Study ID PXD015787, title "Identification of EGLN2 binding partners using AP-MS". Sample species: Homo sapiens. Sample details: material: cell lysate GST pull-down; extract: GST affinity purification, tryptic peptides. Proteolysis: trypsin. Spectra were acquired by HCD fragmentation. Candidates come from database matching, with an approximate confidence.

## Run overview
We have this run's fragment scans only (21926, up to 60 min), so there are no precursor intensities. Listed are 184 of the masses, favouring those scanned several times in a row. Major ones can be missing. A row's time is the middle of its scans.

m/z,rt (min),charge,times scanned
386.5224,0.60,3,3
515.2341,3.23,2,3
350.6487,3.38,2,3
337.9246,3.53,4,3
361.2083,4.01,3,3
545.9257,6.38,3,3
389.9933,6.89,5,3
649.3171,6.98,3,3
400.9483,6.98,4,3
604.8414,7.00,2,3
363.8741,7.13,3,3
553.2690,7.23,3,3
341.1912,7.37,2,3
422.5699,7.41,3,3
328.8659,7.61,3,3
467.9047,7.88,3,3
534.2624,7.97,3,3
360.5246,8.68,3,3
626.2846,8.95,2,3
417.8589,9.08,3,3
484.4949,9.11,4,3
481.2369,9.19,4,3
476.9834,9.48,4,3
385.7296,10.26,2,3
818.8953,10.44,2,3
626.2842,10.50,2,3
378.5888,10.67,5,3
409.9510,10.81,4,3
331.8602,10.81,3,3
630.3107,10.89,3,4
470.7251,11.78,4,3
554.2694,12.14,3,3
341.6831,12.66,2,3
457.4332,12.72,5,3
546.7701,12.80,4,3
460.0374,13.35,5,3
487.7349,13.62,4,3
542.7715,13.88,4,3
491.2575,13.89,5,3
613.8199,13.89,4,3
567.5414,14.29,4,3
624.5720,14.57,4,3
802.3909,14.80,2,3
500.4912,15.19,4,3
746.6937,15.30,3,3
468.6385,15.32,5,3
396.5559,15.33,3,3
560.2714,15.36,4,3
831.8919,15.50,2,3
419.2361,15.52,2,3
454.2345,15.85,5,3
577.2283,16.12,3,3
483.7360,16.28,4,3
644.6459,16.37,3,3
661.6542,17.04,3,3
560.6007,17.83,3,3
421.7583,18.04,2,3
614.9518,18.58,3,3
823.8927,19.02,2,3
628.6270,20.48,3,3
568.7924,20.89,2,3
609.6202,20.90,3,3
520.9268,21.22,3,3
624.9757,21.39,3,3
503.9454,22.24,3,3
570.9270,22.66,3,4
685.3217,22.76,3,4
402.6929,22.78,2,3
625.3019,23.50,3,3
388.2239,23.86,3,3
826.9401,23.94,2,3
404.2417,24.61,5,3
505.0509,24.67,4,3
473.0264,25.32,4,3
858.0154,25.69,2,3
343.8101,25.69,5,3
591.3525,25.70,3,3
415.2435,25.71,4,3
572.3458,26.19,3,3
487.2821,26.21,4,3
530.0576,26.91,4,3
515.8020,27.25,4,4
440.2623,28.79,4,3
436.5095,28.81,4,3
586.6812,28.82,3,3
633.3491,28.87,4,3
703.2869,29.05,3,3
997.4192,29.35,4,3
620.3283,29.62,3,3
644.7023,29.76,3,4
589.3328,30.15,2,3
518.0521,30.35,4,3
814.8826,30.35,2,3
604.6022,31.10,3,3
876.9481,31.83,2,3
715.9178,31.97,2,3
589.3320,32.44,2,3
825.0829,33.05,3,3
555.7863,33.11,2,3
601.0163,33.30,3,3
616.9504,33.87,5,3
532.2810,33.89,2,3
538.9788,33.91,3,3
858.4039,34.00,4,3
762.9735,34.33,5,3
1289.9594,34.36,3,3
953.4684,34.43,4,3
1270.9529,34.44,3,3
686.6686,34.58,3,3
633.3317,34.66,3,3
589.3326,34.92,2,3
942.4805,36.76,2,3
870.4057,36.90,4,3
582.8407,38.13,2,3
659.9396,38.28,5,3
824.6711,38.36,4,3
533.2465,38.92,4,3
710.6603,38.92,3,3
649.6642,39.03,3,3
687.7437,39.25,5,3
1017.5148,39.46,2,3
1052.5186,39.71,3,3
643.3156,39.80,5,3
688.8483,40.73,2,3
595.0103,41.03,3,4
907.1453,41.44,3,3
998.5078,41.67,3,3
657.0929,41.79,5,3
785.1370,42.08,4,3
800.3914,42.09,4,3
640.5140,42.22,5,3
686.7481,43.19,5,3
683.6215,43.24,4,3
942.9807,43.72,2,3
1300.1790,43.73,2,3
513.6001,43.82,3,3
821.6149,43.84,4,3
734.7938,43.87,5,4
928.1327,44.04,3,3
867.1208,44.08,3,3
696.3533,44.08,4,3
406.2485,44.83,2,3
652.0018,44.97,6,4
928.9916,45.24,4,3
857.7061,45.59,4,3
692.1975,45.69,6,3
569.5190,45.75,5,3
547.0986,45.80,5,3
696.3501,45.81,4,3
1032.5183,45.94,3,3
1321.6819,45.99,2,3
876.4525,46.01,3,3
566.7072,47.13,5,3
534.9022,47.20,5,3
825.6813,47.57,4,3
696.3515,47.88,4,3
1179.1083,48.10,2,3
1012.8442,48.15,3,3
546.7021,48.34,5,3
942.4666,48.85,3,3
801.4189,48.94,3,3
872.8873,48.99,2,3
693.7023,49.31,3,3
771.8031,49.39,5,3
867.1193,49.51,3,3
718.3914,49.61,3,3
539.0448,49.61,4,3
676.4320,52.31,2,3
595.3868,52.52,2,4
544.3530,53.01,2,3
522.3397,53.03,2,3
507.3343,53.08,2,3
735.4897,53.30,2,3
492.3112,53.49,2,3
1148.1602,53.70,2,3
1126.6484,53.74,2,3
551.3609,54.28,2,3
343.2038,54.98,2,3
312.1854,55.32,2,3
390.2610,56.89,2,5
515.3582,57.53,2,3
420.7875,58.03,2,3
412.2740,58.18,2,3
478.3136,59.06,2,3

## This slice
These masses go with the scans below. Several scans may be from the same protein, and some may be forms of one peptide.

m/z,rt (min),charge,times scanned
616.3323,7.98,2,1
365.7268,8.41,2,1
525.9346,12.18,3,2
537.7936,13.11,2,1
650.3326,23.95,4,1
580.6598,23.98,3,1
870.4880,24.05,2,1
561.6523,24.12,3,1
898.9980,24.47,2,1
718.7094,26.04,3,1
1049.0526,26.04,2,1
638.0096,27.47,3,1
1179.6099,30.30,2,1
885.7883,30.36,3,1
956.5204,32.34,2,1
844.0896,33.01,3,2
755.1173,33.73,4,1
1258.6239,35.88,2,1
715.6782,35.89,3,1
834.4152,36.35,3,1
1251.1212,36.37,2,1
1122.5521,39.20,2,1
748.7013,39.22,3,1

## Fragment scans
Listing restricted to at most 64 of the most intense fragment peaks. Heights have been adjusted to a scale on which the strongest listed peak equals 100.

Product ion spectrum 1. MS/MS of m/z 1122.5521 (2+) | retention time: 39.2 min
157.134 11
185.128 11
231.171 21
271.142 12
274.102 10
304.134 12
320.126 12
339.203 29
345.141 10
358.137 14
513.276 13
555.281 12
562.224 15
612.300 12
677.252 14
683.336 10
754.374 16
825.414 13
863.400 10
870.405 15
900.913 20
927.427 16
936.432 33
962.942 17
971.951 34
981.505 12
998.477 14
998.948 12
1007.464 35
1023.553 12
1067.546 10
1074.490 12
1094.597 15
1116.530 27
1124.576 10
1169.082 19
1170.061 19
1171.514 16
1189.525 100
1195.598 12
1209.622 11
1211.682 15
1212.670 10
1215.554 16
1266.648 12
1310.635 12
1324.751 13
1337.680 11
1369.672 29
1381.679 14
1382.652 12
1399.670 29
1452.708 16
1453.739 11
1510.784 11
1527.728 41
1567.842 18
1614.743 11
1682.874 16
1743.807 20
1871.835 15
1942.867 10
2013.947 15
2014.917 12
Fragment annotation:
  157.134 internal AL-CO
  185.128 internal AL
  231.171 y2
  271.142 internal GAAA
  274.102 internal SEG
  320.126 b3
  339.203 internal PLQ
  345.141 internal QSE
  358.137 internal GGQD
  555.281 internal PLQSE
  562.224 b6
  612.300 internal PLQSEG
  677.252 b7
  863.400 b17-H2O++
  900.913 b18++
  927.427 b19-H2O++
  936.432 b19++
  962.942 b20-H2O++
  971.951 b20++
  998.477 b21-H2O++
  998.948 b21-NH3++
  1007.464 b21++
  1171.514 b12-H2O
  1189.525 b12
  1211.682 y12
  1324.751 y13
  1382.652 b14-NH3
  1399.670 b14
  1527.728 b15
  1567.842 y16
  1614.743 b16
  1682.874 y17
  1743.807 b17
  1871.835 b19
  1942.867 b20
  2013.947 b21
Ranking:
1. DGFGGQDGGELRPLQSEGAAALV, probability 99%

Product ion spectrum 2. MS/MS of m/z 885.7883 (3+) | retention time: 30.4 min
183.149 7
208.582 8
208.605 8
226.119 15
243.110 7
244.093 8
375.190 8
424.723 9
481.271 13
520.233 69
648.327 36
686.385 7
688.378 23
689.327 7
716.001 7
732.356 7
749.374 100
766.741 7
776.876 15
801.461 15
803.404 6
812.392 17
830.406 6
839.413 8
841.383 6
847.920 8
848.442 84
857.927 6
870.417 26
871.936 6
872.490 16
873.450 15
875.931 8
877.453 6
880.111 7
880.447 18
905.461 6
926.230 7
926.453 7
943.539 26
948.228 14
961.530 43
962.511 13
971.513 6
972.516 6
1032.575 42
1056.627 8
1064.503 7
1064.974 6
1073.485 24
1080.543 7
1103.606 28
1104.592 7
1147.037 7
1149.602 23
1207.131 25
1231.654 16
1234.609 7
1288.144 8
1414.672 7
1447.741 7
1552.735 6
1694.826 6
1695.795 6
Fragment annotation:
  243.110 b3
  244.093 internal QD
  375.190 y6++
  424.723 y7++
  481.271 y8++
  520.233 y4
  648.327 y5
  732.356 y6-NH3
  749.374 y6
  776.876 b16++
  812.392 b17++
  847.920 b18++
  848.442 y7
  870.417 b9
  880.111 precursor-NH3+++
  880.447 precursor-NH3+++ 13C
  961.530 y8
  962.511 y18-H2O++
  971.513 y18++
  1032.575 y9
  1080.543 b11
  1103.606 y10
  1149.602 y22++
  1207.131 y23++
  1231.654 y12
  1447.741 y14
  1552.735 b16
  1694.826 b18
Ranking:
1. GGQDGGELRPLQSEGAAALVTKGC[+57.0215]QR, probability 90%

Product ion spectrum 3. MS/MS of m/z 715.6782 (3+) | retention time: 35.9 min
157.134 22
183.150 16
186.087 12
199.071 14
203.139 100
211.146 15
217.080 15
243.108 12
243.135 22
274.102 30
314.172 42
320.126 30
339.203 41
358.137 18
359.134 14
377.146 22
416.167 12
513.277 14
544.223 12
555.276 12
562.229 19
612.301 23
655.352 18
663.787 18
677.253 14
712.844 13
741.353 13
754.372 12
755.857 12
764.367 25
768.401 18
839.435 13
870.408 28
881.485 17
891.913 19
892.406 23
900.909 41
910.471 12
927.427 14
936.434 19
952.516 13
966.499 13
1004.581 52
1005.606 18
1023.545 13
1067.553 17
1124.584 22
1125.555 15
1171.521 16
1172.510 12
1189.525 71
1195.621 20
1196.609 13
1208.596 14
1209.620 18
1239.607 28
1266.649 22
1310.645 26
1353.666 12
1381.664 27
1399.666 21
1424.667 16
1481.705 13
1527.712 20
Relative to scan 1, this peptide measures about 99.08 Da lighter. The peaks in common include that scan's b3, b6, b7, b12, b14, b15, b18++ and b19++.
Fragment annotation:
  183.150 internal PL-CO
  186.087 internal GQ
  203.139 y2
  211.146 internal PL
  243.108 internal GGQ
  243.135 internal EL
  274.102 internal SEG
  320.126 b3
  339.203 internal PLQ
  358.137 internal GGQD
  359.134 b4-H2O
  377.146 b4
  513.277 y6-H2O
  544.223 b6-H2O
  555.276 internal PLQSE
  562.229 b6
  612.301 internal PLQSEG
  677.253 b7
  755.857 b15-NH3++
  764.367 b15++
  891.913 b18-H2O++
  892.406 b18-NH3++
  900.909 b18++
  927.427 b19-H2O++
  936.434 b19++
  1171.521 b12-H2O
  1172.510 b12-NH3
  1189.525 b12
  1381.664 b14-H2O
  1399.666 b14
  1527.712 b15
Ranking:
1. DGFGGQDGGELRPLQSEGAAAL, probability 90%

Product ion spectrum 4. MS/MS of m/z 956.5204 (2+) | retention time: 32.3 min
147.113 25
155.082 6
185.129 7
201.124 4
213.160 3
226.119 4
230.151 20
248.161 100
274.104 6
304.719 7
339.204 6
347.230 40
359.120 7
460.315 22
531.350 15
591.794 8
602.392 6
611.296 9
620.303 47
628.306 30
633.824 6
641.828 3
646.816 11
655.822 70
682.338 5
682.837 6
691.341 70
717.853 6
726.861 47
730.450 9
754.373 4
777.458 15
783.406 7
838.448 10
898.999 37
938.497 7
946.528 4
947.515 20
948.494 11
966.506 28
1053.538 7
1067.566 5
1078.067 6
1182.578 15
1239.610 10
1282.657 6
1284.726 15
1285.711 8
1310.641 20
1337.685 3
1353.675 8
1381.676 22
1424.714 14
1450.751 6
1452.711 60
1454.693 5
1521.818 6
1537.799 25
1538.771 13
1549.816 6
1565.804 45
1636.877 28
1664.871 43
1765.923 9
Fragment annotation:
  147.113 y1
  185.129 internal AL
  201.124 internal VT
  213.160 internal LV
  230.151 y2-H2O
  248.161 y2
  274.104 internal SEG
  339.204 internal PLQ
  347.230 y3
  359.120 b4
  460.315 y4
  531.350 y5
  591.794 b11++
  602.392 y6
  611.296 b12-H2O++
  620.303 b12++
  628.306 b6
  646.816 b13-H2O++
  655.822 b13++
  682.338 b14-H2O++
  682.837 b14-NH3++
  691.341 b14++
  717.853 b15-H2O++
  726.861 b15++
  730.450 y8
  777.458 y15++
  783.406 b16++
  838.448 b8
  898.999 y18++
  946.528 y10
  947.515 precursor-H2O++
  948.494 b9-H2O
  966.506 b9
  1053.538 b10
  1182.578 b11
  1239.610 b12
  1284.726 y13
  1310.641 b13
  1353.675 a14
  1381.676 b14
  1424.714 a15
  1452.711 b15
  1537.799 a16
  1565.804 b16
  1636.877 a17
  1664.871 b17
  1765.923 b18
Ranking:
1. DGGELRPLQSEGAAALVTK, probability 90%

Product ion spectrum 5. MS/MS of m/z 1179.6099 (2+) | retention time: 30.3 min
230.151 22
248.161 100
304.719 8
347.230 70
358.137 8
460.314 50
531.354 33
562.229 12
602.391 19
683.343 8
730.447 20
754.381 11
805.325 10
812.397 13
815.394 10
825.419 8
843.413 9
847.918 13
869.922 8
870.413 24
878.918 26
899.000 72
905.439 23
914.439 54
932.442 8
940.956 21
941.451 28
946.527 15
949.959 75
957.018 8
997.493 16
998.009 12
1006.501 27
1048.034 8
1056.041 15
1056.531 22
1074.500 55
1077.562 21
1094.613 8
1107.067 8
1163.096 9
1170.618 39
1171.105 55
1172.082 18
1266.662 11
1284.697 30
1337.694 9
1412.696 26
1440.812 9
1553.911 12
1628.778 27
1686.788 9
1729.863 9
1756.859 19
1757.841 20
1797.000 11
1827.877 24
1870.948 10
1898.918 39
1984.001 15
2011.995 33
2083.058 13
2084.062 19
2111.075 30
Against scan 4, the neutral mass is about 446.18 Da heavier. Recurring here: scan 4's y2, y3, y4, y5, y6, y8, y10 and y18++. Moved by the same mass, divided by the ion's charge: that scan's b6 to 1074.500 (b11 here), b9 to 1412.696 (b14 here), b11 to 1628.778 (b16 here), b13++ to 878.918 (b18++ here), b14 to 1827.877 (b19 here).
Fragment annotation:
  230.151 y2-H2O
  248.161 y2
  347.230 y3
  358.137 internal GGQD
  460.314 y4
  531.354 y5
  562.229 b6
  602.391 y6
  730.447 y8
  805.325 b9
  843.413 b17++
  869.922 b18-H2O++
  870.413 b18-NH3++
  878.918 b18++
  899.000 y18++
  905.439 b19-H2O++
  914.439 b19++
  940.956 b20-H2O++
  941.451 b20-NH3++
  946.527 y10
  949.959 b20++
  997.493 b21-H2O++
  1006.501 b21++
  1056.041 b22++
  1074.500 b11
  1077.562 y22++
  1170.618 precursor-H2O++
  1171.105 precursor-NH3++
  1412.696 b14
  1440.812 y14
  1553.911 y15
  1628.778 b16
  1756.859 b18
  1797.000 y18
  1827.877 b19
  1898.918 b20
  1984.001 a21
  2011.995 b21
  2083.058 a22
  2084.062 a22 13C
  2111.075 b22
Ranking:
1. GFGGQDGGELRPLQSEGAAALVTK, probability 99%

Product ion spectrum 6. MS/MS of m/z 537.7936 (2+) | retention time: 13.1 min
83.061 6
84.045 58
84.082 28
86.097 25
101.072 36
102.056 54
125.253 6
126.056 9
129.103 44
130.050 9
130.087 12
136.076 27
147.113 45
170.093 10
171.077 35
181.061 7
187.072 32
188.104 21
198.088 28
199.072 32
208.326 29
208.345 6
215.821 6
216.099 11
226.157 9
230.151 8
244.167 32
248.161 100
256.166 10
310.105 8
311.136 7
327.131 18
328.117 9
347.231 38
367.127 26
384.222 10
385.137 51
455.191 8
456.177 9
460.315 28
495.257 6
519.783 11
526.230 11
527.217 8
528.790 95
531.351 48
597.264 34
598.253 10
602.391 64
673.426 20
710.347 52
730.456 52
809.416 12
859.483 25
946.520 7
Against scan 4, the neutral mass is about 837.45 Da lighter. Recurring here: that scan's y1, y2, y3, y4, y5, y6, y8 and y10.
Fragment annotation:
  84.045 imm(E-H2O)
  84.082 imm(K-NH3)
  86.097 imm(L/I)
  101.072 a1
  102.056 imm(E)
  129.103 y1-H2O
  130.087 y1-NH3
  147.113 y1
  187.072 internal EG
  188.104 a2
  198.088 b2-H2O
  199.072 b2-NH3
  216.099 b2
  230.151 y2-H2O
  248.161 y2
  256.166 internal AAL
  327.131 b3-H2O
  328.117 b3-NH3
  347.231 y3
  385.137 b4-NH3
  455.191 b5-H2O
  456.177 b5-NH3
  460.315 y4
  526.230 b6-H2O
  527.217 b6-NH3
  528.790 precursor-H2O++
  531.351 y5
  597.264 b7-H2O
  598.253 b7-NH3
  602.391 y6
  673.426 y7
  710.347 b8-H2O
  730.456 y8
  809.416 b9-H2O
  859.483 y9
  946.520 y10
Ranking:
1. QSEGAAALVTK, probability 99%

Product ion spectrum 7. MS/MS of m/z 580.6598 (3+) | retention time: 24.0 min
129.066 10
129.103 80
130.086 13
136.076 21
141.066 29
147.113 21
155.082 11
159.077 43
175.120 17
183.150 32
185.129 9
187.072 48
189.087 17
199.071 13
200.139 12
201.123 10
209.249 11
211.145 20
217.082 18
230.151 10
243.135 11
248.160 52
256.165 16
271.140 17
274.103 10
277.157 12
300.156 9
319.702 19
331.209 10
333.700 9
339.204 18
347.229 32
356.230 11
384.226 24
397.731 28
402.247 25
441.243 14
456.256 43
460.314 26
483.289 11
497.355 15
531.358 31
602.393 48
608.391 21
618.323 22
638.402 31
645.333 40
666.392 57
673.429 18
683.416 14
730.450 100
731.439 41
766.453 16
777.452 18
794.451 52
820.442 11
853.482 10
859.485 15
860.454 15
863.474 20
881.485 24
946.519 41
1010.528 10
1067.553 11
Relative to scan 4, this peptide measures about 172.07 Da lighter. The peaks in common include scan 4's y2, y3, y4, y5, y6, y8, y10 and y15++. Shifted by that mass: scan 4's b8 to 666.392 (b6 here), b9 to 794.451 (b7 here), b10 to 881.485 (b8 here), b11 to 1010.528 (b9 here), b12 to 1067.553 (b10 here).
Fragment annotation:
  129.066 internal GA
  129.103 y1-H2O
  130.086 y1-NH3
  147.113 y1
  159.077 a2
  183.150 internal PL-CO
  185.129 internal AL
  187.072 b2
  189.087 internal SE-CO
  199.071 internal SE-H2O
  201.123 internal VT
  211.145 internal PL
  217.082 internal SE
  230.151 y2-H2O
  243.135 internal EL
  248.160 y2
  256.165 internal AAL
  271.140 internal GAAA
  274.103 internal SEG
  277.157 b5++
  300.156 b3
  333.700 b6++
  339.204 internal PLQ
  347.229 y3
  397.731 b7++
  441.243 b8++
  456.256 b4
  460.314 y4
  531.358 y5
  602.393 y6
  638.402 a6
  666.392 b6
  673.429 y7
  730.450 y8
  766.453 a7
  777.452 y15++
  794.451 b7
  859.485 y9
  863.474 b8-H2O
  881.485 b8
  946.519 y10
  1010.528 b9
  1067.553 b10
Ranking:
1. GELRPLQSEGAAALVTK, probability 99%

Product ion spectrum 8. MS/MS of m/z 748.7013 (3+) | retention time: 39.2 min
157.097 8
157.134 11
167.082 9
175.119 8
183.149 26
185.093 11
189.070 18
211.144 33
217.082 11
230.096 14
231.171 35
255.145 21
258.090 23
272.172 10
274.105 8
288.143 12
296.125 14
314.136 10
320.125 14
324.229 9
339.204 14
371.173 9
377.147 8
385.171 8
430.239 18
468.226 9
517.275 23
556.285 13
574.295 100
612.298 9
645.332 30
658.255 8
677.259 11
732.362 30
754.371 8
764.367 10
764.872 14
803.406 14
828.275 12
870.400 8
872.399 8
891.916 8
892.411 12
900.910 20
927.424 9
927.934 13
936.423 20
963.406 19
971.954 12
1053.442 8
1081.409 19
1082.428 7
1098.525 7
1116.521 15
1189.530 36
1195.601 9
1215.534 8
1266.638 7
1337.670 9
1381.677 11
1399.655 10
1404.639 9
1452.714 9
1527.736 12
Same neutral mass as scan 1, at another charge and at about the same time. Recurring here: that scan's b7, b12, b14, b15, b18++, b19++, b20++ and y2.
Fragment annotation:
  231.171 y2
  274.105 internal SEG
  320.125 b3
  339.204 internal PLQ
  377.147 b4
  612.298 internal PLQSEG
  677.259 b7
  764.367 b15++
  764.872 b15++ 13C
  872.399 b17++
  891.916 b18-H2O++
  892.411 b18-NH3++
  900.910 b18++
  927.424 b19-H2O++
  927.934 b19-NH3++
  936.423 b19++
  971.954 b20++
  1189.530 b12
  1381.677 b14-H2O
  1399.655 b14
  1527.736 b15
Ranking:
1. DGFGGQDGGELRPLQSEGAAALV, probability 99%

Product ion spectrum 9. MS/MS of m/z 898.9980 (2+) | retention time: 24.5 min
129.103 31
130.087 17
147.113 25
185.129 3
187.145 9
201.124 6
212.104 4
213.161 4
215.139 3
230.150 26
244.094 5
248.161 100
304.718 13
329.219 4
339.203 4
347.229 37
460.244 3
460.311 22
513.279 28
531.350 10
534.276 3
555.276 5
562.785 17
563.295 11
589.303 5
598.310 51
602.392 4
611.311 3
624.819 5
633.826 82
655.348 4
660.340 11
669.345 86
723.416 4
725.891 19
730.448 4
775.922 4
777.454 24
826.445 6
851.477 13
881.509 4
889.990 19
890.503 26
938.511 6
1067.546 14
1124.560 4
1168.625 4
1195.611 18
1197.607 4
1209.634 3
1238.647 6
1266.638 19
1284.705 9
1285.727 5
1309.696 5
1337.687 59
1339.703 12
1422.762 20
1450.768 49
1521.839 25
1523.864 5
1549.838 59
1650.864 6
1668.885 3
Compared with scan 7, the neutral mass is about 57.02 Da heavier. Recurring here: scan 7's y1, y2, y3, y4, y5, y6, y8 and y15++. Moved by the same mass: that scan's b2 to 244.094 (b3 here), b4 to 513.279 (b5 here), b6 to 723.416 (b7 here), b7 to 851.477 (b8 here), b8 to 938.511 (b9 here).
Fragment annotation:
  129.103 y1-H2O
  130.087 y1-NH3
  147.113 y1
  185.129 internal AL
  201.124 internal VT
  213.161 internal LV
  230.150 y2-H2O
  244.094 b3
  248.161 y2
  329.219 y3-H2O
  339.203 internal PLQ
  347.229 y3
  460.311 y4
  513.279 b5
  531.350 y5
  534.276 b10++
  555.276 internal PLQSE
  562.785 b11++
  589.303 b12-H2O++
  598.310 b12++
  602.392 y6
  624.819 b13-H2O++
  633.826 b13++
  660.340 b14-H2O++
  669.345 b14++
  723.416 b7
  725.891 b15++
  730.448 y8
  777.454 y15++
  851.477 b8
  889.990 precursor-H2O++
  938.511 b9
  1067.546 b10
  1124.560 b11
  1195.611 b12
  1238.647 a13
  1266.638 b13
  1284.705 y13
  1309.696 a14
  1337.687 b14
  1450.768 b15
  1521.839 a16
  1549.838 b16
  1650.864 b17
Ranking:
1. GGELRPLQSEGAAALVTK, probability 99%

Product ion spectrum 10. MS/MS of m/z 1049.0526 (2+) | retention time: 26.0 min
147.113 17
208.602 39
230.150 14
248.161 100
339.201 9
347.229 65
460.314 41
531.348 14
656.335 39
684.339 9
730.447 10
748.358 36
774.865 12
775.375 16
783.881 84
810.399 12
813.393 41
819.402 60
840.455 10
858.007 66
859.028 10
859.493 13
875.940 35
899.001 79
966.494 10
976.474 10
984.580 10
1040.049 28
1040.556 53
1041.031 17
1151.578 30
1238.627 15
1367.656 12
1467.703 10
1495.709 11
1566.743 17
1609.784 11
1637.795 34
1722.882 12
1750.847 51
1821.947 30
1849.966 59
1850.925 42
Relative to scan 4, the neutral mass is about 185.06 Da heavier. The peaks in common include scan 4's y1, y2, y3, y4, y5, y8 and y18++. Shifted by that mass, divided by the ion's charge: that scan's b9 to 1151.578 (b11 here), b10 to 1238.627 (b12 here), b11 to 1367.656 (b13 here), b11++ to 684.339 (b13++ here), b13 to 1495.709 (b15 here).
Fragment annotation:
  147.113 y1
  230.150 y2-H2O
  248.161 y2
  339.201 internal PLQ
  347.229 y3
  460.314 y4
  531.348 y5
  684.339 b13++
  730.447 y8
  748.358 b15++
  774.865 b16-H2O++
  775.375 b16-NH3++
  783.881 b16++
  810.399 b17-H2O++
  813.393 b8
  819.402 b17++
  859.493 y9
  875.940 b18++
  899.001 y18++
  1040.049 precursor-H2O++
  1040.556 precursor-NH3++
  1151.578 b11
  1238.627 b12
  1367.656 b13
  1495.709 b15
  1566.743 b16
  1637.795 b17
  1722.882 a18
  1750.847 b18
  1821.947 a19
  1849.966 b19
Ranking:
1. GQDGGELRPLQSEGAAALVTK, probability 99%

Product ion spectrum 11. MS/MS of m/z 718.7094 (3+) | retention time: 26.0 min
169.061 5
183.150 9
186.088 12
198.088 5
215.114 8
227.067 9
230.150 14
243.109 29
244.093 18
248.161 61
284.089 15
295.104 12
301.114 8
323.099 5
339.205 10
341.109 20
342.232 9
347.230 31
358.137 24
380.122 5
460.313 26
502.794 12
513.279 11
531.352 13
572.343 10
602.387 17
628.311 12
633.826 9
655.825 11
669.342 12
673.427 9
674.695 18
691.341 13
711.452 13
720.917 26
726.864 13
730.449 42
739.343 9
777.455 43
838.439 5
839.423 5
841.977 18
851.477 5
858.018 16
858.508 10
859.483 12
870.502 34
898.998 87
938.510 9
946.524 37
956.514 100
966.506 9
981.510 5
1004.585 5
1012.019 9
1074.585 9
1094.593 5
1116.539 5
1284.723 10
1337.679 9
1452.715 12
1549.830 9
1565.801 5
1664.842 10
Against scan 10, the neutral mass is about 57.02 Da heavier. Recurring here: scan 10's y2, y3, y4, y5, y8, y9 and y18++.
Fragment annotation:
  186.088 internal GQ
  215.114 a3
  230.150 y2-H2O
  243.109 b3
  244.093 internal QD
  248.161 y2
  301.114 internal GQD
  339.205 internal PLQ
  341.109 b4-NH3
  347.230 y3
  358.137 b4
  460.313 y4
  531.352 y5
  602.387 y6
  673.427 y7
  720.917 y14++
  730.449 y8
  777.455 y15++
  841.977 y16++
  859.483 y9
  898.998 y18++
  946.524 y10
  956.514 y19++
  1012.019 y20-NH3++
  1074.585 y11
  1284.723 y13
Ranking:
1. GGQDGGELRPLQSEGAAALVTK, probability 99%

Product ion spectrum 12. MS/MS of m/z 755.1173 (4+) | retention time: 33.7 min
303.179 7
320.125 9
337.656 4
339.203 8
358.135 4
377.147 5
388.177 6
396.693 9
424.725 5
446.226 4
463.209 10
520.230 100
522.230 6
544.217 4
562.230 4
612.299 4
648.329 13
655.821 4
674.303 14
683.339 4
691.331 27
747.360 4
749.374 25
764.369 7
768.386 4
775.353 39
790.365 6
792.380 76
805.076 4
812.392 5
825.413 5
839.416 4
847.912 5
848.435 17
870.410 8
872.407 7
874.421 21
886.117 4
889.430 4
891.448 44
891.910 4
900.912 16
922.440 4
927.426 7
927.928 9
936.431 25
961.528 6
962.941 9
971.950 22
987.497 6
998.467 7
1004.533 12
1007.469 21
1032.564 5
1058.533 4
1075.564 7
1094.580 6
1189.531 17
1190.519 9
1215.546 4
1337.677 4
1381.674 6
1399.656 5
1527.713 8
Against scan 1, the neutral mass is about 773.35 Da heavier. Recurring here: scan 1's b6, b12, b14, b15, b18++, b19++, b20++ and b21++. Shifted by that mass: that scan's y2 to 1004.533 (y8 here).
Fragment annotation:
  303.179 y2
  320.125 b3
  337.656 y5-NH3++
  339.203 internal PLQ
  358.135 internal GGQD
  377.147 b4
  388.177 y6-NH3++
  396.693 y6++
  446.226 y7++
  463.209 y3
  520.230 y4
  544.217 b6-H2O
  562.230 b6
  612.299 internal PLQSEG
  674.303 y5-NH3
  691.331 y5
  764.369 b15++
  775.353 y6-NH3
  792.380 y6
  872.407 b17++
  874.421 y7-NH3
  891.448 y7
  891.910 b18-H2O++
  900.912 b18++
  927.426 b19-H2O++
  927.928 b19-H2O++ 13C
  936.431 b19++
  962.941 b20-H2O++
  971.950 b20++
  987.497 y8-NH3
  998.467 b21-H2O++
  1004.533 y8
  1007.469 b21++
  1058.533 y9-NH3
  1075.564 y9
  1189.531 b12
  1399.656 b14
  1527.713 b15
Ranking:
1. DGFGGQDGGELRPLQSEGAAALVTK[+43.0058]GC[+57.0215]QR, probability 90%

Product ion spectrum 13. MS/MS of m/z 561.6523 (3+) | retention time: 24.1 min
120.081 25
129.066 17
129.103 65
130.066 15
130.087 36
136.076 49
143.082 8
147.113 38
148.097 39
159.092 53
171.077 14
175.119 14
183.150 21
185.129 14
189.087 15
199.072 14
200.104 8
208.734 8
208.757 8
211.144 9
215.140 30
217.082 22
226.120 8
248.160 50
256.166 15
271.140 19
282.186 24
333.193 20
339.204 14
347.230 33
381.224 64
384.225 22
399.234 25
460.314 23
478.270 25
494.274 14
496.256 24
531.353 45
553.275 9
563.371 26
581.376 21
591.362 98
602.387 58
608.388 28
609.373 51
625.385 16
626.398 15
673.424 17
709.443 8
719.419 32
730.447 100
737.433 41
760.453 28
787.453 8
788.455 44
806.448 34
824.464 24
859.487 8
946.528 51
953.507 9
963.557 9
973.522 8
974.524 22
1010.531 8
Relative to scan 7, the neutral mass is about 57.02 Da lighter. The peaks in common include that scan's y3, y4, y5, y6, y7, y8, y9 and y10. Moved by the same mass: scan 7's b4 to 399.234 (b3 here), b6 to 609.373 (b5 here), b7 to 737.433 (b6 here), b8 to 824.464 (b7 here), b9 to 953.507 (b8 here).
Fragment annotation:
  129.066 internal GA
  129.103 y1-H2O
  130.087 y1-NH3
  143.082 internal AA
  147.113 y1
  183.150 internal PL-CO
  185.129 internal AL
  189.087 internal SE-CO
  199.072 internal SE-H2O
  200.104 internal GAA
  211.144 internal PL
  215.140 a2
  217.082 internal SE
  248.160 y2
  256.166 internal AAL
  271.140 internal GAAA
  339.204 internal PLQ
  347.230 y3
  381.224 b3-H2O
  399.234 b3
  460.314 y4
  531.353 y5
  581.376 a5
  591.362 b5-H2O
  602.387 y6
  609.373 b5
  673.424 y7
  719.419 b6-H2O
  730.447 y8
  737.433 b6
  806.448 b7-H2O
  824.464 b7
  859.487 y9
  946.528 y10
  953.507 b8
  1010.531 b9
Ranking:
1. ELRPLQSEGAAALVTK, probability 99%

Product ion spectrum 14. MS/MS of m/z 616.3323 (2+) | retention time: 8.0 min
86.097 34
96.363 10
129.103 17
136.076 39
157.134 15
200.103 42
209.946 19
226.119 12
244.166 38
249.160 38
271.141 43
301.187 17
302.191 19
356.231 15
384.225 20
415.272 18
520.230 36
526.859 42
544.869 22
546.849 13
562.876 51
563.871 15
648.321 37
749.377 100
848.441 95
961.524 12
Against scan 2, this peptide measures about 1423.69 Da lighter. The peaks in common include that scan's y4, y5, y6, y7 and y8. Shifted by that mass: that scan's b18 to 271.141 (b4 here).
Fragment annotation:
  86.097 imm(L/I)
  200.103 b3
  271.141 b4
  356.231 a5
  384.225 b5
  520.230 y4
  648.321 y5
  749.377 y6
  848.441 y7
  961.524 y8
Ranking:
1. GAAALVTKGC[+57.0215]QR, probability 99%

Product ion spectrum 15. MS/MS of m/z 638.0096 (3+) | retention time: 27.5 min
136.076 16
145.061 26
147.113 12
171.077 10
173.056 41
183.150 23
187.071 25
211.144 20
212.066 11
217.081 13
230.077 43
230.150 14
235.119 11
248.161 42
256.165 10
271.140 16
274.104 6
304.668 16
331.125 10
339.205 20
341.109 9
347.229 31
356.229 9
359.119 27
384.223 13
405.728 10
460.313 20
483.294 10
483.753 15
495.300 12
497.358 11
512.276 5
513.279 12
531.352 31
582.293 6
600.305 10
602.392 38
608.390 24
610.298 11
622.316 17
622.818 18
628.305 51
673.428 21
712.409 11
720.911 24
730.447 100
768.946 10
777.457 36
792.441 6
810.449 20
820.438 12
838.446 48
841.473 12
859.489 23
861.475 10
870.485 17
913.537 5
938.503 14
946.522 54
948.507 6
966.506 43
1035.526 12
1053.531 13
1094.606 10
Same neutral mass as scan 4, in a different charge state, but 5 min earlier. Shared peaks include scan 4's y2, y3, y4, y5, y6, y8, y10 and y15++.
Fragment annotation:
  145.061 a2
  147.113 y1
  173.056 b2
  183.150 internal PL-CO
  187.071 internal GE
  211.144 internal PL
  212.066 b3-H2O
  217.081 internal SE
  230.077 b3
  230.150 y2-H2O
  248.161 y2
  256.165 internal AAL
  271.140 internal GAAA
  274.104 internal SEG
  331.125 a4
  339.205 internal PLQ
  341.109 b4-H2O
  347.229 y3
  359.119 b4
  460.313 y4
  483.753 b9++
  531.352 y5
  602.392 y6
  610.298 b6-H2O
  628.305 b6
  673.428 y7
  712.409 y14-NH3++
  720.911 y14++
  730.447 y8
  768.946 y15-NH3++
  777.457 y15++
  810.449 a8
  820.438 b8-H2O
  838.446 b8
  841.473 y9-H2O
  859.489 y9
  861.475 y17-H2O++
  870.485 y17++
  938.503 a9
  946.522 y10
  966.506 b9
  1035.526 b10-H2O
  1053.531 b10
Ranking:
1. DGGELRPLQSEGAAALVTK, probability 99%

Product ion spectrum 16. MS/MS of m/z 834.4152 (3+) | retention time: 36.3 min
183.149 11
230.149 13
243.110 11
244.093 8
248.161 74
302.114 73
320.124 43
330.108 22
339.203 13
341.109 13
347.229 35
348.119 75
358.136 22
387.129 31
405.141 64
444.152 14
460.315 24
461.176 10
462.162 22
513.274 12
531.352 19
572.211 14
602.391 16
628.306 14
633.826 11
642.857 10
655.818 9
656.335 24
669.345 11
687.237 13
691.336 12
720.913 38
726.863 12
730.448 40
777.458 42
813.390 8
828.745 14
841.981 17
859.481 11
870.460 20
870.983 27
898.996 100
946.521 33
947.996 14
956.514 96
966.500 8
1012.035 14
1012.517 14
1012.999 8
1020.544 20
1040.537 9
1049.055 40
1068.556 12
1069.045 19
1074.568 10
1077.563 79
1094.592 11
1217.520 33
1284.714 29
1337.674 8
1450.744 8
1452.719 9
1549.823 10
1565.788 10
Relative to scan 5, the neutral mass is about 143.02 Da heavier. The peaks in common include that scan's y3, y4, y5, y6, y8, y10, y18++ and y22++. Moved by the same mass: that scan's b11 to 1217.520 (b12 here).
Fragment annotation:
  230.149 y2-H2O
  243.110 internal GGQ
  244.093 internal QD
  248.161 y2
  320.124 a3
  330.108 b3-H2O
  339.203 internal PLQ
  347.229 y3
  348.119 b3
  358.136 internal GGQD
  387.129 b4-H2O
  405.141 b4
  444.152 b5-H2O
  460.315 y4
  462.162 b5
  531.352 y5
  572.211 b6-H2O
  602.391 y6
  642.857 y13++
  687.237 b7-H2O
  720.913 y14++
  730.448 y8
  777.458 y15++
  828.745 precursor-NH3+++
  841.981 y16++
  859.481 y9
  898.996 y18++
  946.521 y10
  947.996 y19-NH3++
  956.514 y19++
  1012.035 y20-NH3++
  1020.544 y20++
  1040.537 y21-NH3++
  1049.055 y21++
  1068.556 y22-H2O++
  1069.045 y22-NH3++
  1074.568 y11
  1077.563 y22++
  1217.520 b12
  1284.714 y13
Ranking:
1. [+27.9949]-DGFGGQDGGELRPLQSEGAAALVTK, probability 85%
2. none of these, probability 15%

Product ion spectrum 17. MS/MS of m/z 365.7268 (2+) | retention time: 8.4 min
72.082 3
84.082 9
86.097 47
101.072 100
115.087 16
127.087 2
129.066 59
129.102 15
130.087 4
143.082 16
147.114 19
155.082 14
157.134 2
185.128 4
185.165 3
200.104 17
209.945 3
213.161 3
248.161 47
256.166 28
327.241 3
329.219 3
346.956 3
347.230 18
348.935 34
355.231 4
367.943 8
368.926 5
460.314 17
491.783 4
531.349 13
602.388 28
Compared with scan 6, the neutral mass is about 344.13 Da lighter. The peaks in common include that scan's y1, y2, y3, y4, y5 and y6.
Fragment annotation:
  72.082 imm(V)
  84.082 imm(K-NH3)
  86.097 imm(L/I)
  101.072 a2
  115.087 internal AA-CO
  129.066 b2
  129.102 y1-H2O
  130.087 y1-NH3
  143.082 internal AA
  147.114 y1
  157.134 internal AL-CO
  185.128 internal AL
  185.165 internal LV-CO
  200.104 b3
  213.161 internal LV
  248.161 y2
  256.166 internal AAL
  329.219 y3-H2O
  347.230 y3
  460.314 y4
  531.349 y5
  602.388 y6
Ranking:
1. GAAALVTK, probability 99%

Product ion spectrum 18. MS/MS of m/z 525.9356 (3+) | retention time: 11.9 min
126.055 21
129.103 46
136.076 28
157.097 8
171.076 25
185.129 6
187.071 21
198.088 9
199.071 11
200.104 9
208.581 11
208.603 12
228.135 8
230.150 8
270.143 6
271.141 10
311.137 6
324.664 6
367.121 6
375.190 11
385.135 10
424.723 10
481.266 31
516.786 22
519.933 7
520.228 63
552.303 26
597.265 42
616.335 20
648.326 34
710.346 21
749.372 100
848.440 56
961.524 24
Relative to scan 14, this peptide measures about 344.13 Da heavier. The peaks in common include scan 14's y4, y5, y6, y7 and y8.
Fragment annotation:
  185.129 internal AL
  187.071 internal EG
  198.088 b2-H2O
  199.071 b2-NH3
  200.104 internal GAA
  230.150 internal TK
  271.141 internal GAAA
  324.664 y5++
  375.190 y6++
  385.135 b4-NH3
  424.723 y7++
  481.266 y8++
  516.786 y9++
  519.933 precursor-H2O+++
  520.228 y4
  552.303 y10++
  597.265 b7-H2O
  616.335 y12++
  648.326 y5
  710.346 b8-H2O
  749.372 y6
  848.440 y7
  961.524 y8
Ranking:
1. QSEGAAALVTKGC[+57.0215]QR, probability 99%

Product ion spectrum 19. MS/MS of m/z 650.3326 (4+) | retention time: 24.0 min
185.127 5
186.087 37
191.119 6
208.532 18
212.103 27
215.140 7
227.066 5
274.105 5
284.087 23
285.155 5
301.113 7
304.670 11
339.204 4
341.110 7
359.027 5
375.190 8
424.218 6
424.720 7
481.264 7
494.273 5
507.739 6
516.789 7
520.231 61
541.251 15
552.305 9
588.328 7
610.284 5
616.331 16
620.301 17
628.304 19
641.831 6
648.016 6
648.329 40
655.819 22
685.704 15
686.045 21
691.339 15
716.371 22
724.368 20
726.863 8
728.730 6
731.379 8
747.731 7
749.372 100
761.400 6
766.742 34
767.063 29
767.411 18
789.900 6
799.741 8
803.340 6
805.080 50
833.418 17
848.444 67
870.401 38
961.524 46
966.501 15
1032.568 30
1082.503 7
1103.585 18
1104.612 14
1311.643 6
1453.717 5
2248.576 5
Relative to scan 2, the neutral mass is about 57.04 Da lighter. Recurring here: that scan's y6, y6++, y7, y7++, y8, y8++, y9 and y10.
Fragment annotation:
  185.127 internal AL
  186.087 b2
  274.105 internal SEG
  284.087 b3-NH3
  301.113 b3
  339.204 internal PLQ
  341.110 b4-NH3
  375.190 y6++
  424.720 y7++
  481.264 y8++
  516.789 y9++
  520.231 y4
  552.305 y10++
  616.331 y12++
  648.016 y18+++
  648.329 y5
  685.704 y19+++
  724.368 y14++
  728.730 y20+++
  747.731 y21+++
  749.372 y6
  766.742 y22+++
  805.080 y23+++
  848.444 y7
  961.524 y8
  1032.568 y9
  1103.585 y10
Ranking:
1. GQDGGELRPLQSEGAAALVTKGC[+57.0215]QR, probability 99%

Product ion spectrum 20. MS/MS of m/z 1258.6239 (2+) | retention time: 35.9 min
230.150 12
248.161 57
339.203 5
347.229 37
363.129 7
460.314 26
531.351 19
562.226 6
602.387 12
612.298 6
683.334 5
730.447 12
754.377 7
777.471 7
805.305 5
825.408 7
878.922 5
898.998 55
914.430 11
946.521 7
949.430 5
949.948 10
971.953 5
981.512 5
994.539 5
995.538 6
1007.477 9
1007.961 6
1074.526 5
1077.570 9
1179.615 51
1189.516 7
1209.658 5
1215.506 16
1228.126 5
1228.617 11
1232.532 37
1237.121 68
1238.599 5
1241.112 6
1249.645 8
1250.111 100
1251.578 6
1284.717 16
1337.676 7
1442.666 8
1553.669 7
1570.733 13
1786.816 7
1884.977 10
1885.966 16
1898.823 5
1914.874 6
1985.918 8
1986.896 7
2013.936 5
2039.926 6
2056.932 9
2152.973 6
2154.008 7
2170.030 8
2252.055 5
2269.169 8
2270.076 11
Relative to scan 16, the neutral mass is about 15.01 Da heavier. Recurring here: scan 16's y4, y5, y6, y8, y10, y13, y18++ and y22++. Moved by the same mass: that scan's b3 to 363.129, b12 to 1232.532.
Fragment annotation:
  230.150 y2-H2O
  248.161 y2
  339.203 internal PLQ
  347.229 y3
  363.129 b3
  460.314 y4
  531.351 y5
  602.387 y6
  612.298 internal PLQSEG
  730.447 y8
  898.998 y18++
  946.521 y10
  949.430 b19-NH3++
  1077.570 y22++
  1179.615 y24++
  1215.506 b12-NH3
  1232.532 b12
  1250.111 precursor-NH3++
  1284.717 y13
  1442.666 b14
  1570.733 b15
  1786.816 b17
  1914.874 b19
  2039.926 b21-NH3
  2056.932 b21
  2170.030 b22
  2252.055 b23-NH3
Ranking:
1. [+43.0058]-DGFGGQDGGELRPLQSEGAAALVTK, probability 60%
2. none of these, probability 40%

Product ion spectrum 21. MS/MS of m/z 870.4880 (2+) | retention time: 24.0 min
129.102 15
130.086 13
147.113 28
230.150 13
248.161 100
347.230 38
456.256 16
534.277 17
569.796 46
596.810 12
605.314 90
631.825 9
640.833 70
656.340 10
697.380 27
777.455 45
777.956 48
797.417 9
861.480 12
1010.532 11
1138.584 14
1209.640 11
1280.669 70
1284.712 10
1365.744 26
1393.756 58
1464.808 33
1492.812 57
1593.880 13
Same neutral mass as scan 7, in a different charge state and at about the same time. Shared peaks include that scan's b4, b9, y1, y2, y3 and y15++.
Fragment annotation:
  129.102 y1-H2O
  130.086 y1-NH3
  147.113 y1
  230.150 y2-H2O
  248.161 y2
  347.230 y3
  456.256 b4
  534.277 b10++
  569.796 b11++
  596.810 b12-NH3++
  605.314 b12++
  631.825 b13-H2O++
  640.833 b13++
  697.380 b14++
  777.455 y15++
  777.956 y15++ 13C
  861.480 precursor-H2O++
  1010.532 b9
  1138.584 b11
  1280.669 b13
  1284.712 y13
  1365.744 a14
  1393.756 b14
  1492.812 b15
  1593.880 b16
Ranking:
1. GELRPLQSEGAAALVTK, probability 99%

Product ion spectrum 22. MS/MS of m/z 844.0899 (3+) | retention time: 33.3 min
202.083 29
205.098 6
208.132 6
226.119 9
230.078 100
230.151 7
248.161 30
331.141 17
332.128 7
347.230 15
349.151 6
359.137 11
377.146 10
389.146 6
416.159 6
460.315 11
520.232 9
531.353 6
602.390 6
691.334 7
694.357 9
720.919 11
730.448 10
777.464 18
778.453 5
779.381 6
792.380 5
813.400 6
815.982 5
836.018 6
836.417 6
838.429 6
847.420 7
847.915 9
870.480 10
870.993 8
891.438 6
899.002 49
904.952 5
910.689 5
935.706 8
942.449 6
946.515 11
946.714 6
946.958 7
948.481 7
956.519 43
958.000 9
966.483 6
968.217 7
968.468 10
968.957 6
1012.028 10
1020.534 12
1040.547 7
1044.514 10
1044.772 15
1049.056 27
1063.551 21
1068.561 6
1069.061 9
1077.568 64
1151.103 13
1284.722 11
Fragment annotation:
  202.083 a2
  205.098 internal GF
  230.078 b2
  230.151 y2-H2O
  248.161 y2
  347.230 y3
  349.151 a3
  359.137 b3-H2O
  377.146 b3
  416.159 b4-H2O
  460.315 y4
  531.353 y5
  602.390 y6
  720.919 y14++
  730.448 y8
  777.464 y15++
  838.429 precursor-NH3+++
  870.480 y17++
  899.002 y18++
  946.515 y10
  956.519 y19++
  1012.028 y20-NH3++
  1020.534 y20++
  1040.547 y21-NH3++
  1049.056 y21++
  1068.561 y22-H2O++
  1069.061 y22-NH3++
  1077.568 y22++
  1151.103 y23++
  1284.722 y13
Ranking:
1. [+57.0215]-DGFGGQDGGELRPLQSEGAAALVTK, probability 35%
2. D[+57.0215]GFGGQDGGELRPLQSEGAAALVTK, probability 35%
3. none of these, probability 30%
The site of the modification is ambiguous.

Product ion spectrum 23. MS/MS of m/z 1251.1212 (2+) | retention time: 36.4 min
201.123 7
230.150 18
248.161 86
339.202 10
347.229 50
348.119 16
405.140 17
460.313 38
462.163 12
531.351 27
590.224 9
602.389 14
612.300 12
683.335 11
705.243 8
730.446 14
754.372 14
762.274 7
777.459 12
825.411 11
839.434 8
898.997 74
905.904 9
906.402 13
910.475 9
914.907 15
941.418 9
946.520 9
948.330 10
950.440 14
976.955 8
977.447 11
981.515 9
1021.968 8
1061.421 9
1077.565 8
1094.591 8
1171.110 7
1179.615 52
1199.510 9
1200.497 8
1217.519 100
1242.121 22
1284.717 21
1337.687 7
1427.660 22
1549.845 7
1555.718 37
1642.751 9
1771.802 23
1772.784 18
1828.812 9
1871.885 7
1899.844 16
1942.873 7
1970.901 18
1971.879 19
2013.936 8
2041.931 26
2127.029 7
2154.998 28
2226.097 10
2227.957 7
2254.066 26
Same neutral mass as scan 16, at another charge and at about the same time. The peaks in common include scan 16's y5, y6, y8, y10, y13, y15++, y18++ and y22++.
Fragment annotation:
  201.123 internal VT
  230.150 y2-H2O
  248.161 y2
  339.202 internal PLQ
  347.229 y3
  348.119 b3
  405.140 b4
  460.313 y4
  462.163 b5
  531.351 y5
  590.224 b6
  602.389 y6
  612.300 internal PLQSEG
  705.243 b7
  730.446 y8
  762.274 b8
  777.459 y15++
  898.997 y18++
  905.904 b18-H2O++
  906.402 b18-NH3++
  914.907 b18++
  941.418 b19-H2O++
  946.520 y10
  948.330 b10
  950.440 b19++
  977.447 b20-NH3++
  1061.421 b11
  1077.565 y22++
  1171.110 y24-NH3++
  1179.615 y24++
  1199.510 b12-H2O
  1200.497 b12-NH3
  1217.519 b12
  1242.121 precursor-H2O++
  1284.717 y13
  1427.660 b14
  1555.718 b15
  1642.751 b16
  1771.802 b17
  1828.812 b18
  1899.844 b19
  1970.901 b20
  2013.936 a21
  2041.931 b21
  2154.998 b22
  2254.066 b23
Ranking:
1. [+27.9949]-DGFGGQDGGELRPLQSEGAAALVTK, probability 85%
2. none of these, probability 15%

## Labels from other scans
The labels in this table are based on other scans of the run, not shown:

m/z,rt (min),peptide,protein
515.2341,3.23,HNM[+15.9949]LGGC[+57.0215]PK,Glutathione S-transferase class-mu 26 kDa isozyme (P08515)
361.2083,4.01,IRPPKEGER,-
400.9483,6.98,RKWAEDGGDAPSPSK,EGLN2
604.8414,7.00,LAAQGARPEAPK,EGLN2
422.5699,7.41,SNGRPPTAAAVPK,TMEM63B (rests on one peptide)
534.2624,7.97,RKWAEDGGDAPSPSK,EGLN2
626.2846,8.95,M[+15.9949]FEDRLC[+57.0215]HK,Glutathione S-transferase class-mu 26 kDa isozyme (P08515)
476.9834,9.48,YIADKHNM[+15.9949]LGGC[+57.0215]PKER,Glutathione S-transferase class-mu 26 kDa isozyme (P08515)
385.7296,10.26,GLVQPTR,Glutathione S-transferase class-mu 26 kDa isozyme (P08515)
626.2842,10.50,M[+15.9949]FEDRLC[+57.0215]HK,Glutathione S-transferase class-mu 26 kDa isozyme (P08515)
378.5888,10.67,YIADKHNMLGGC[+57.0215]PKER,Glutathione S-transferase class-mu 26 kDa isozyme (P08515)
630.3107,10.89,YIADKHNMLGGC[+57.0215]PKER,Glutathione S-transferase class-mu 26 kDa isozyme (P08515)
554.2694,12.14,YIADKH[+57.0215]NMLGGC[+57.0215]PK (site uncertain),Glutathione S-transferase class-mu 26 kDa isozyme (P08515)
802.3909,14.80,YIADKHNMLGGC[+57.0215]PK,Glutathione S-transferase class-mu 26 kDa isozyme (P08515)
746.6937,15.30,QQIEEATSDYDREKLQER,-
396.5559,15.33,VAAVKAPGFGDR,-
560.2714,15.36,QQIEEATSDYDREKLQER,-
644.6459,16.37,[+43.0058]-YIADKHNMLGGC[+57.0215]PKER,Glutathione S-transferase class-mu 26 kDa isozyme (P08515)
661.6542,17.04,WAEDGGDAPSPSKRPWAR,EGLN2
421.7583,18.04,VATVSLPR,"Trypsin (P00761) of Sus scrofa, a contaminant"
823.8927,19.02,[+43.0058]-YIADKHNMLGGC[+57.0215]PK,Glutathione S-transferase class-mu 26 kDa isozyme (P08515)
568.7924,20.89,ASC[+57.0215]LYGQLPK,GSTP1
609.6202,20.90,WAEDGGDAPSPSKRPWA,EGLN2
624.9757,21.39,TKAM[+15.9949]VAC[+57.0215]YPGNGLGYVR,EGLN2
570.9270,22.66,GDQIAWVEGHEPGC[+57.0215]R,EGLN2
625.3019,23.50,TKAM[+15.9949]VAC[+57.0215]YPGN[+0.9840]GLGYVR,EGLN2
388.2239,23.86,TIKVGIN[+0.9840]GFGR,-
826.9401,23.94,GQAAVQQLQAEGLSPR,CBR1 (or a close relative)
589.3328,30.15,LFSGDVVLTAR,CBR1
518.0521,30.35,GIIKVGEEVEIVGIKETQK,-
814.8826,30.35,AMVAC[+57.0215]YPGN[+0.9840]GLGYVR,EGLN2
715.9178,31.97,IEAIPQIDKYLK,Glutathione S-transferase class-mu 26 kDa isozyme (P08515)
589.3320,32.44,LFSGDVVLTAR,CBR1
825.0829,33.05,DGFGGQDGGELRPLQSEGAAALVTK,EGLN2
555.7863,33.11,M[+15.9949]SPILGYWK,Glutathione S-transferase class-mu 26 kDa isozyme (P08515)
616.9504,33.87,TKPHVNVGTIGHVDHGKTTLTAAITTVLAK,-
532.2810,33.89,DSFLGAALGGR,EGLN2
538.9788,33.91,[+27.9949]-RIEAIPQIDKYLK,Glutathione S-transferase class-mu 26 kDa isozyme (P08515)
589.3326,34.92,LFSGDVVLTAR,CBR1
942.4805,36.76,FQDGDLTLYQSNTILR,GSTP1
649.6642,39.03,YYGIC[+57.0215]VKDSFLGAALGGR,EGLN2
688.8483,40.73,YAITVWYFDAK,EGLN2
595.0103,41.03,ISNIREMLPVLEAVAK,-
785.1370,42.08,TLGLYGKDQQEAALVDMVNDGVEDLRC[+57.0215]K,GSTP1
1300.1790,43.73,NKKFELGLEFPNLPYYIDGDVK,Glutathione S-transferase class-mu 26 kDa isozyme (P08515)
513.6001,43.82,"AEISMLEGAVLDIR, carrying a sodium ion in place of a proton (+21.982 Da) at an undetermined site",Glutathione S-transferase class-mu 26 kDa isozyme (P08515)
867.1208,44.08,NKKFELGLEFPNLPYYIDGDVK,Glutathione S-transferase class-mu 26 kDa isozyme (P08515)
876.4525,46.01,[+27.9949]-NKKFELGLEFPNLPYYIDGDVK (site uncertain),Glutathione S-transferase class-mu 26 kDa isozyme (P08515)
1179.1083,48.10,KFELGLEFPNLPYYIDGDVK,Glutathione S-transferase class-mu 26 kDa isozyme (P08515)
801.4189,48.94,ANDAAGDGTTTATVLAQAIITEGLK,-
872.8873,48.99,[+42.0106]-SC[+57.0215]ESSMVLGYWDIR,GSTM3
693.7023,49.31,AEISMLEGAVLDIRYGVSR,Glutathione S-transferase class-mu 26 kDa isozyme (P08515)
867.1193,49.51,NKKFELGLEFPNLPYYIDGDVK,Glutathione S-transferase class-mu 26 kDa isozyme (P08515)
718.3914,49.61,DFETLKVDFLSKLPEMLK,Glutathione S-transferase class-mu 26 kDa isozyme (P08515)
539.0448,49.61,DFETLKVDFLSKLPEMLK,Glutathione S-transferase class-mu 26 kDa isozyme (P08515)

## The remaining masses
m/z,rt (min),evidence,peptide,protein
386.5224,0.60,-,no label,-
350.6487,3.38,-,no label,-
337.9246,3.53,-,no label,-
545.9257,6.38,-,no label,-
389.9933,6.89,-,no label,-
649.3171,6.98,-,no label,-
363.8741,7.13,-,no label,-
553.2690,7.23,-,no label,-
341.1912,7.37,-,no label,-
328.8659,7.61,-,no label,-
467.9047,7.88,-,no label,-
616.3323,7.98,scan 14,GAAALVTKGC[+57.0215]QR,EGLN2
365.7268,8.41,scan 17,GAAALVTK,EGLN2
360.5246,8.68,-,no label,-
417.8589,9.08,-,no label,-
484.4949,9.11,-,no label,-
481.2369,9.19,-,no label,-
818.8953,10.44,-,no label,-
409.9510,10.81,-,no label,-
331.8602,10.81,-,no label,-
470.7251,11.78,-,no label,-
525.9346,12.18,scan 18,QSEGAAALVTKGC[+57.0215]QR,EGLN2
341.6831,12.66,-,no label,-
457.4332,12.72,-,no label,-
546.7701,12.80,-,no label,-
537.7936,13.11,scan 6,QSEGAAALVTK,EGLN2
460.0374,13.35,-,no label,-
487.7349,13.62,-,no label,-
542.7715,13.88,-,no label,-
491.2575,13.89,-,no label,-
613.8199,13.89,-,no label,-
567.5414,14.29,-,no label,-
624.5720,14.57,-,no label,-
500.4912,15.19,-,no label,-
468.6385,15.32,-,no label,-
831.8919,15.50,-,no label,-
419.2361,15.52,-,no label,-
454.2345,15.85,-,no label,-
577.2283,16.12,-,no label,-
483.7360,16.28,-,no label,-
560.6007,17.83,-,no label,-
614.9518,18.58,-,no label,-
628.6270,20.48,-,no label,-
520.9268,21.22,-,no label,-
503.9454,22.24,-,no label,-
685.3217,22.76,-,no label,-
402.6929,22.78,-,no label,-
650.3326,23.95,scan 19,GQDGGELRPLQSEGAAALVTKGC[+57.0215]QR,EGLN2
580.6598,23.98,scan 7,GELRPLQSEGAAALVTK,EGLN2
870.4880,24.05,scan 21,GELRPLQSEGAAALVTK,EGLN2
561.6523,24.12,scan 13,ELRPLQSEGAAALVTK,EGLN2
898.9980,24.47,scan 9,GGELRPLQSEGAAALVTK,EGLN2
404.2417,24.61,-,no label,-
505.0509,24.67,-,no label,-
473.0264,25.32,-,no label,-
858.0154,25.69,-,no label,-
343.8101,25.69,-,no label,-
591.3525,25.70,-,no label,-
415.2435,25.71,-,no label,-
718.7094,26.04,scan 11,GGQDGGELRPLQSEGAAALVTK,EGLN2
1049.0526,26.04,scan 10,GQDGGELRPLQSEGAAALVTK,EGLN2
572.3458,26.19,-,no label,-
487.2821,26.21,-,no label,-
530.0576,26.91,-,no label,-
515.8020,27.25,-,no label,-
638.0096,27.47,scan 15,DGGELRPLQSEGAAALVTK,EGLN2
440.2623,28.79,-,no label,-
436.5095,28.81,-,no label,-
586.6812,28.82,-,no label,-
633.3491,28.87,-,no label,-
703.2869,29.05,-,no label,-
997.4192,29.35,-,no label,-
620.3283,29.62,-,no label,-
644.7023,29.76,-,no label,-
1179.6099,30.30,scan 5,GFGGQDGGELRPLQSEGAAALVTK,EGLN2
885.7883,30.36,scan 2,GGQDGGELRPLQSEGAAALVTKGC[+57.0215]QR,EGLN2
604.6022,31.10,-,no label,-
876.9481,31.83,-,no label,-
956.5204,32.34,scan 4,DGGELRPLQSEGAAALVTK,EGLN2
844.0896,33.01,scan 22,[+57.0215]-DGFGGQDGGELRPLQSEGAAALVTK (only a guess),"EGLN2, if the peptide is right"
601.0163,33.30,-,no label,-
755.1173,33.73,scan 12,DGFGGQDGGELRPLQSEGAAALVTK[+43.0058]GC[+57.0215]QR,EGLN2
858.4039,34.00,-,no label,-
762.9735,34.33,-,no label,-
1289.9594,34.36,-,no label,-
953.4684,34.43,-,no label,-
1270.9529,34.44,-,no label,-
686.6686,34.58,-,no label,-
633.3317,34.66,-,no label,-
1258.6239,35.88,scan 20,[+43.0058]-DGFGGQDGGELRPLQSEGAAALVTK (uncertain),"EGLN2, if the peptide is right"
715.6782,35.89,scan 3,DGFGGQDGGELRPLQSEGAAAL,EGLN2
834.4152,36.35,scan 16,[+27.9949]-DGFGGQDGGELRPLQSEGAAALVTK,EGLN2
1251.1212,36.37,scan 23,[+27.9949]-DGFGGQDGGELRPLQSEGAAALVTK,EGLN2
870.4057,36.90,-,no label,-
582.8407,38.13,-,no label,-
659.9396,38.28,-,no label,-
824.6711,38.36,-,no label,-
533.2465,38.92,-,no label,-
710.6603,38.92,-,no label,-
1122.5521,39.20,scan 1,DGFGGQDGGELRPLQSEGAAALV,EGLN2
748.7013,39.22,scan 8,DGFGGQDGGELRPLQSEGAAALV,EGLN2
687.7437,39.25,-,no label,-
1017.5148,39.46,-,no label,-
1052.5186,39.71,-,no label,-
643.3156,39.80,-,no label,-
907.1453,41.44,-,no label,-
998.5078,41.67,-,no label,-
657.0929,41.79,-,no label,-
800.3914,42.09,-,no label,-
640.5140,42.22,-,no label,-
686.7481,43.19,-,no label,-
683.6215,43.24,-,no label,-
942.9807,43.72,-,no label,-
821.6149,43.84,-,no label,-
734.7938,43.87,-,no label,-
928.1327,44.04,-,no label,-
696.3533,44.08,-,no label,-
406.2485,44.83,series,"likely an ethoxylated polymer, one of a series with steps of C2H4O",-
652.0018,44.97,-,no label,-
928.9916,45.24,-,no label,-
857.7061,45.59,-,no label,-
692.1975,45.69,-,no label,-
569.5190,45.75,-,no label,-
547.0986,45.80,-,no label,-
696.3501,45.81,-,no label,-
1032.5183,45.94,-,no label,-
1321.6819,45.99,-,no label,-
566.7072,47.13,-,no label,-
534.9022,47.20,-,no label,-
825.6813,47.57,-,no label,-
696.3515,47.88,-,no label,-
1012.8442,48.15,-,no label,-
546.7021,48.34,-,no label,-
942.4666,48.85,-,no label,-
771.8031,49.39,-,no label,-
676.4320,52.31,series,"likely an ethoxylated polymer, one of a series with steps of C2H4O",-
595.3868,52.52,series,"likely an ethoxylated polymer, one of a series with steps of C2H4O",-
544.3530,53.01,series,"likely an ethoxylated polymer, one of a series with steps of C2H4O",-
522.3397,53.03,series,"likely an ethoxylated polymer, one of a series with steps of C2H4O",-
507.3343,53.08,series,"likely an ethoxylated polymer, one of a series with steps of C2H4O",-
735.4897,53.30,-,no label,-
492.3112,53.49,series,"likely an ethoxylated polymer, one of a series with steps of C2H4O",-
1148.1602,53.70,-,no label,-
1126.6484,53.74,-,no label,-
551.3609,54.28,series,"likely an ethoxylated polymer, one of a series with steps of C2H4O",-
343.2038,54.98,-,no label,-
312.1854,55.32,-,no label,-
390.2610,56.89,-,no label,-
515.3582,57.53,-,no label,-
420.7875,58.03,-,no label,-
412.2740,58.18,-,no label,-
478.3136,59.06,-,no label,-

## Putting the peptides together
- Scans 1, 2, 3, 4, 5, 6, 7, 8, 9, 10, 11, 12, 13, 14, 15, 16, 17, 18, 19, 21 and 23: 17 peptides of Prolyl hydroxylase EGLN2 (EGLN2, Q96KS0). These scans cover residues 78-106 of its 407 residues. Scans 20 and 22 may belong here too.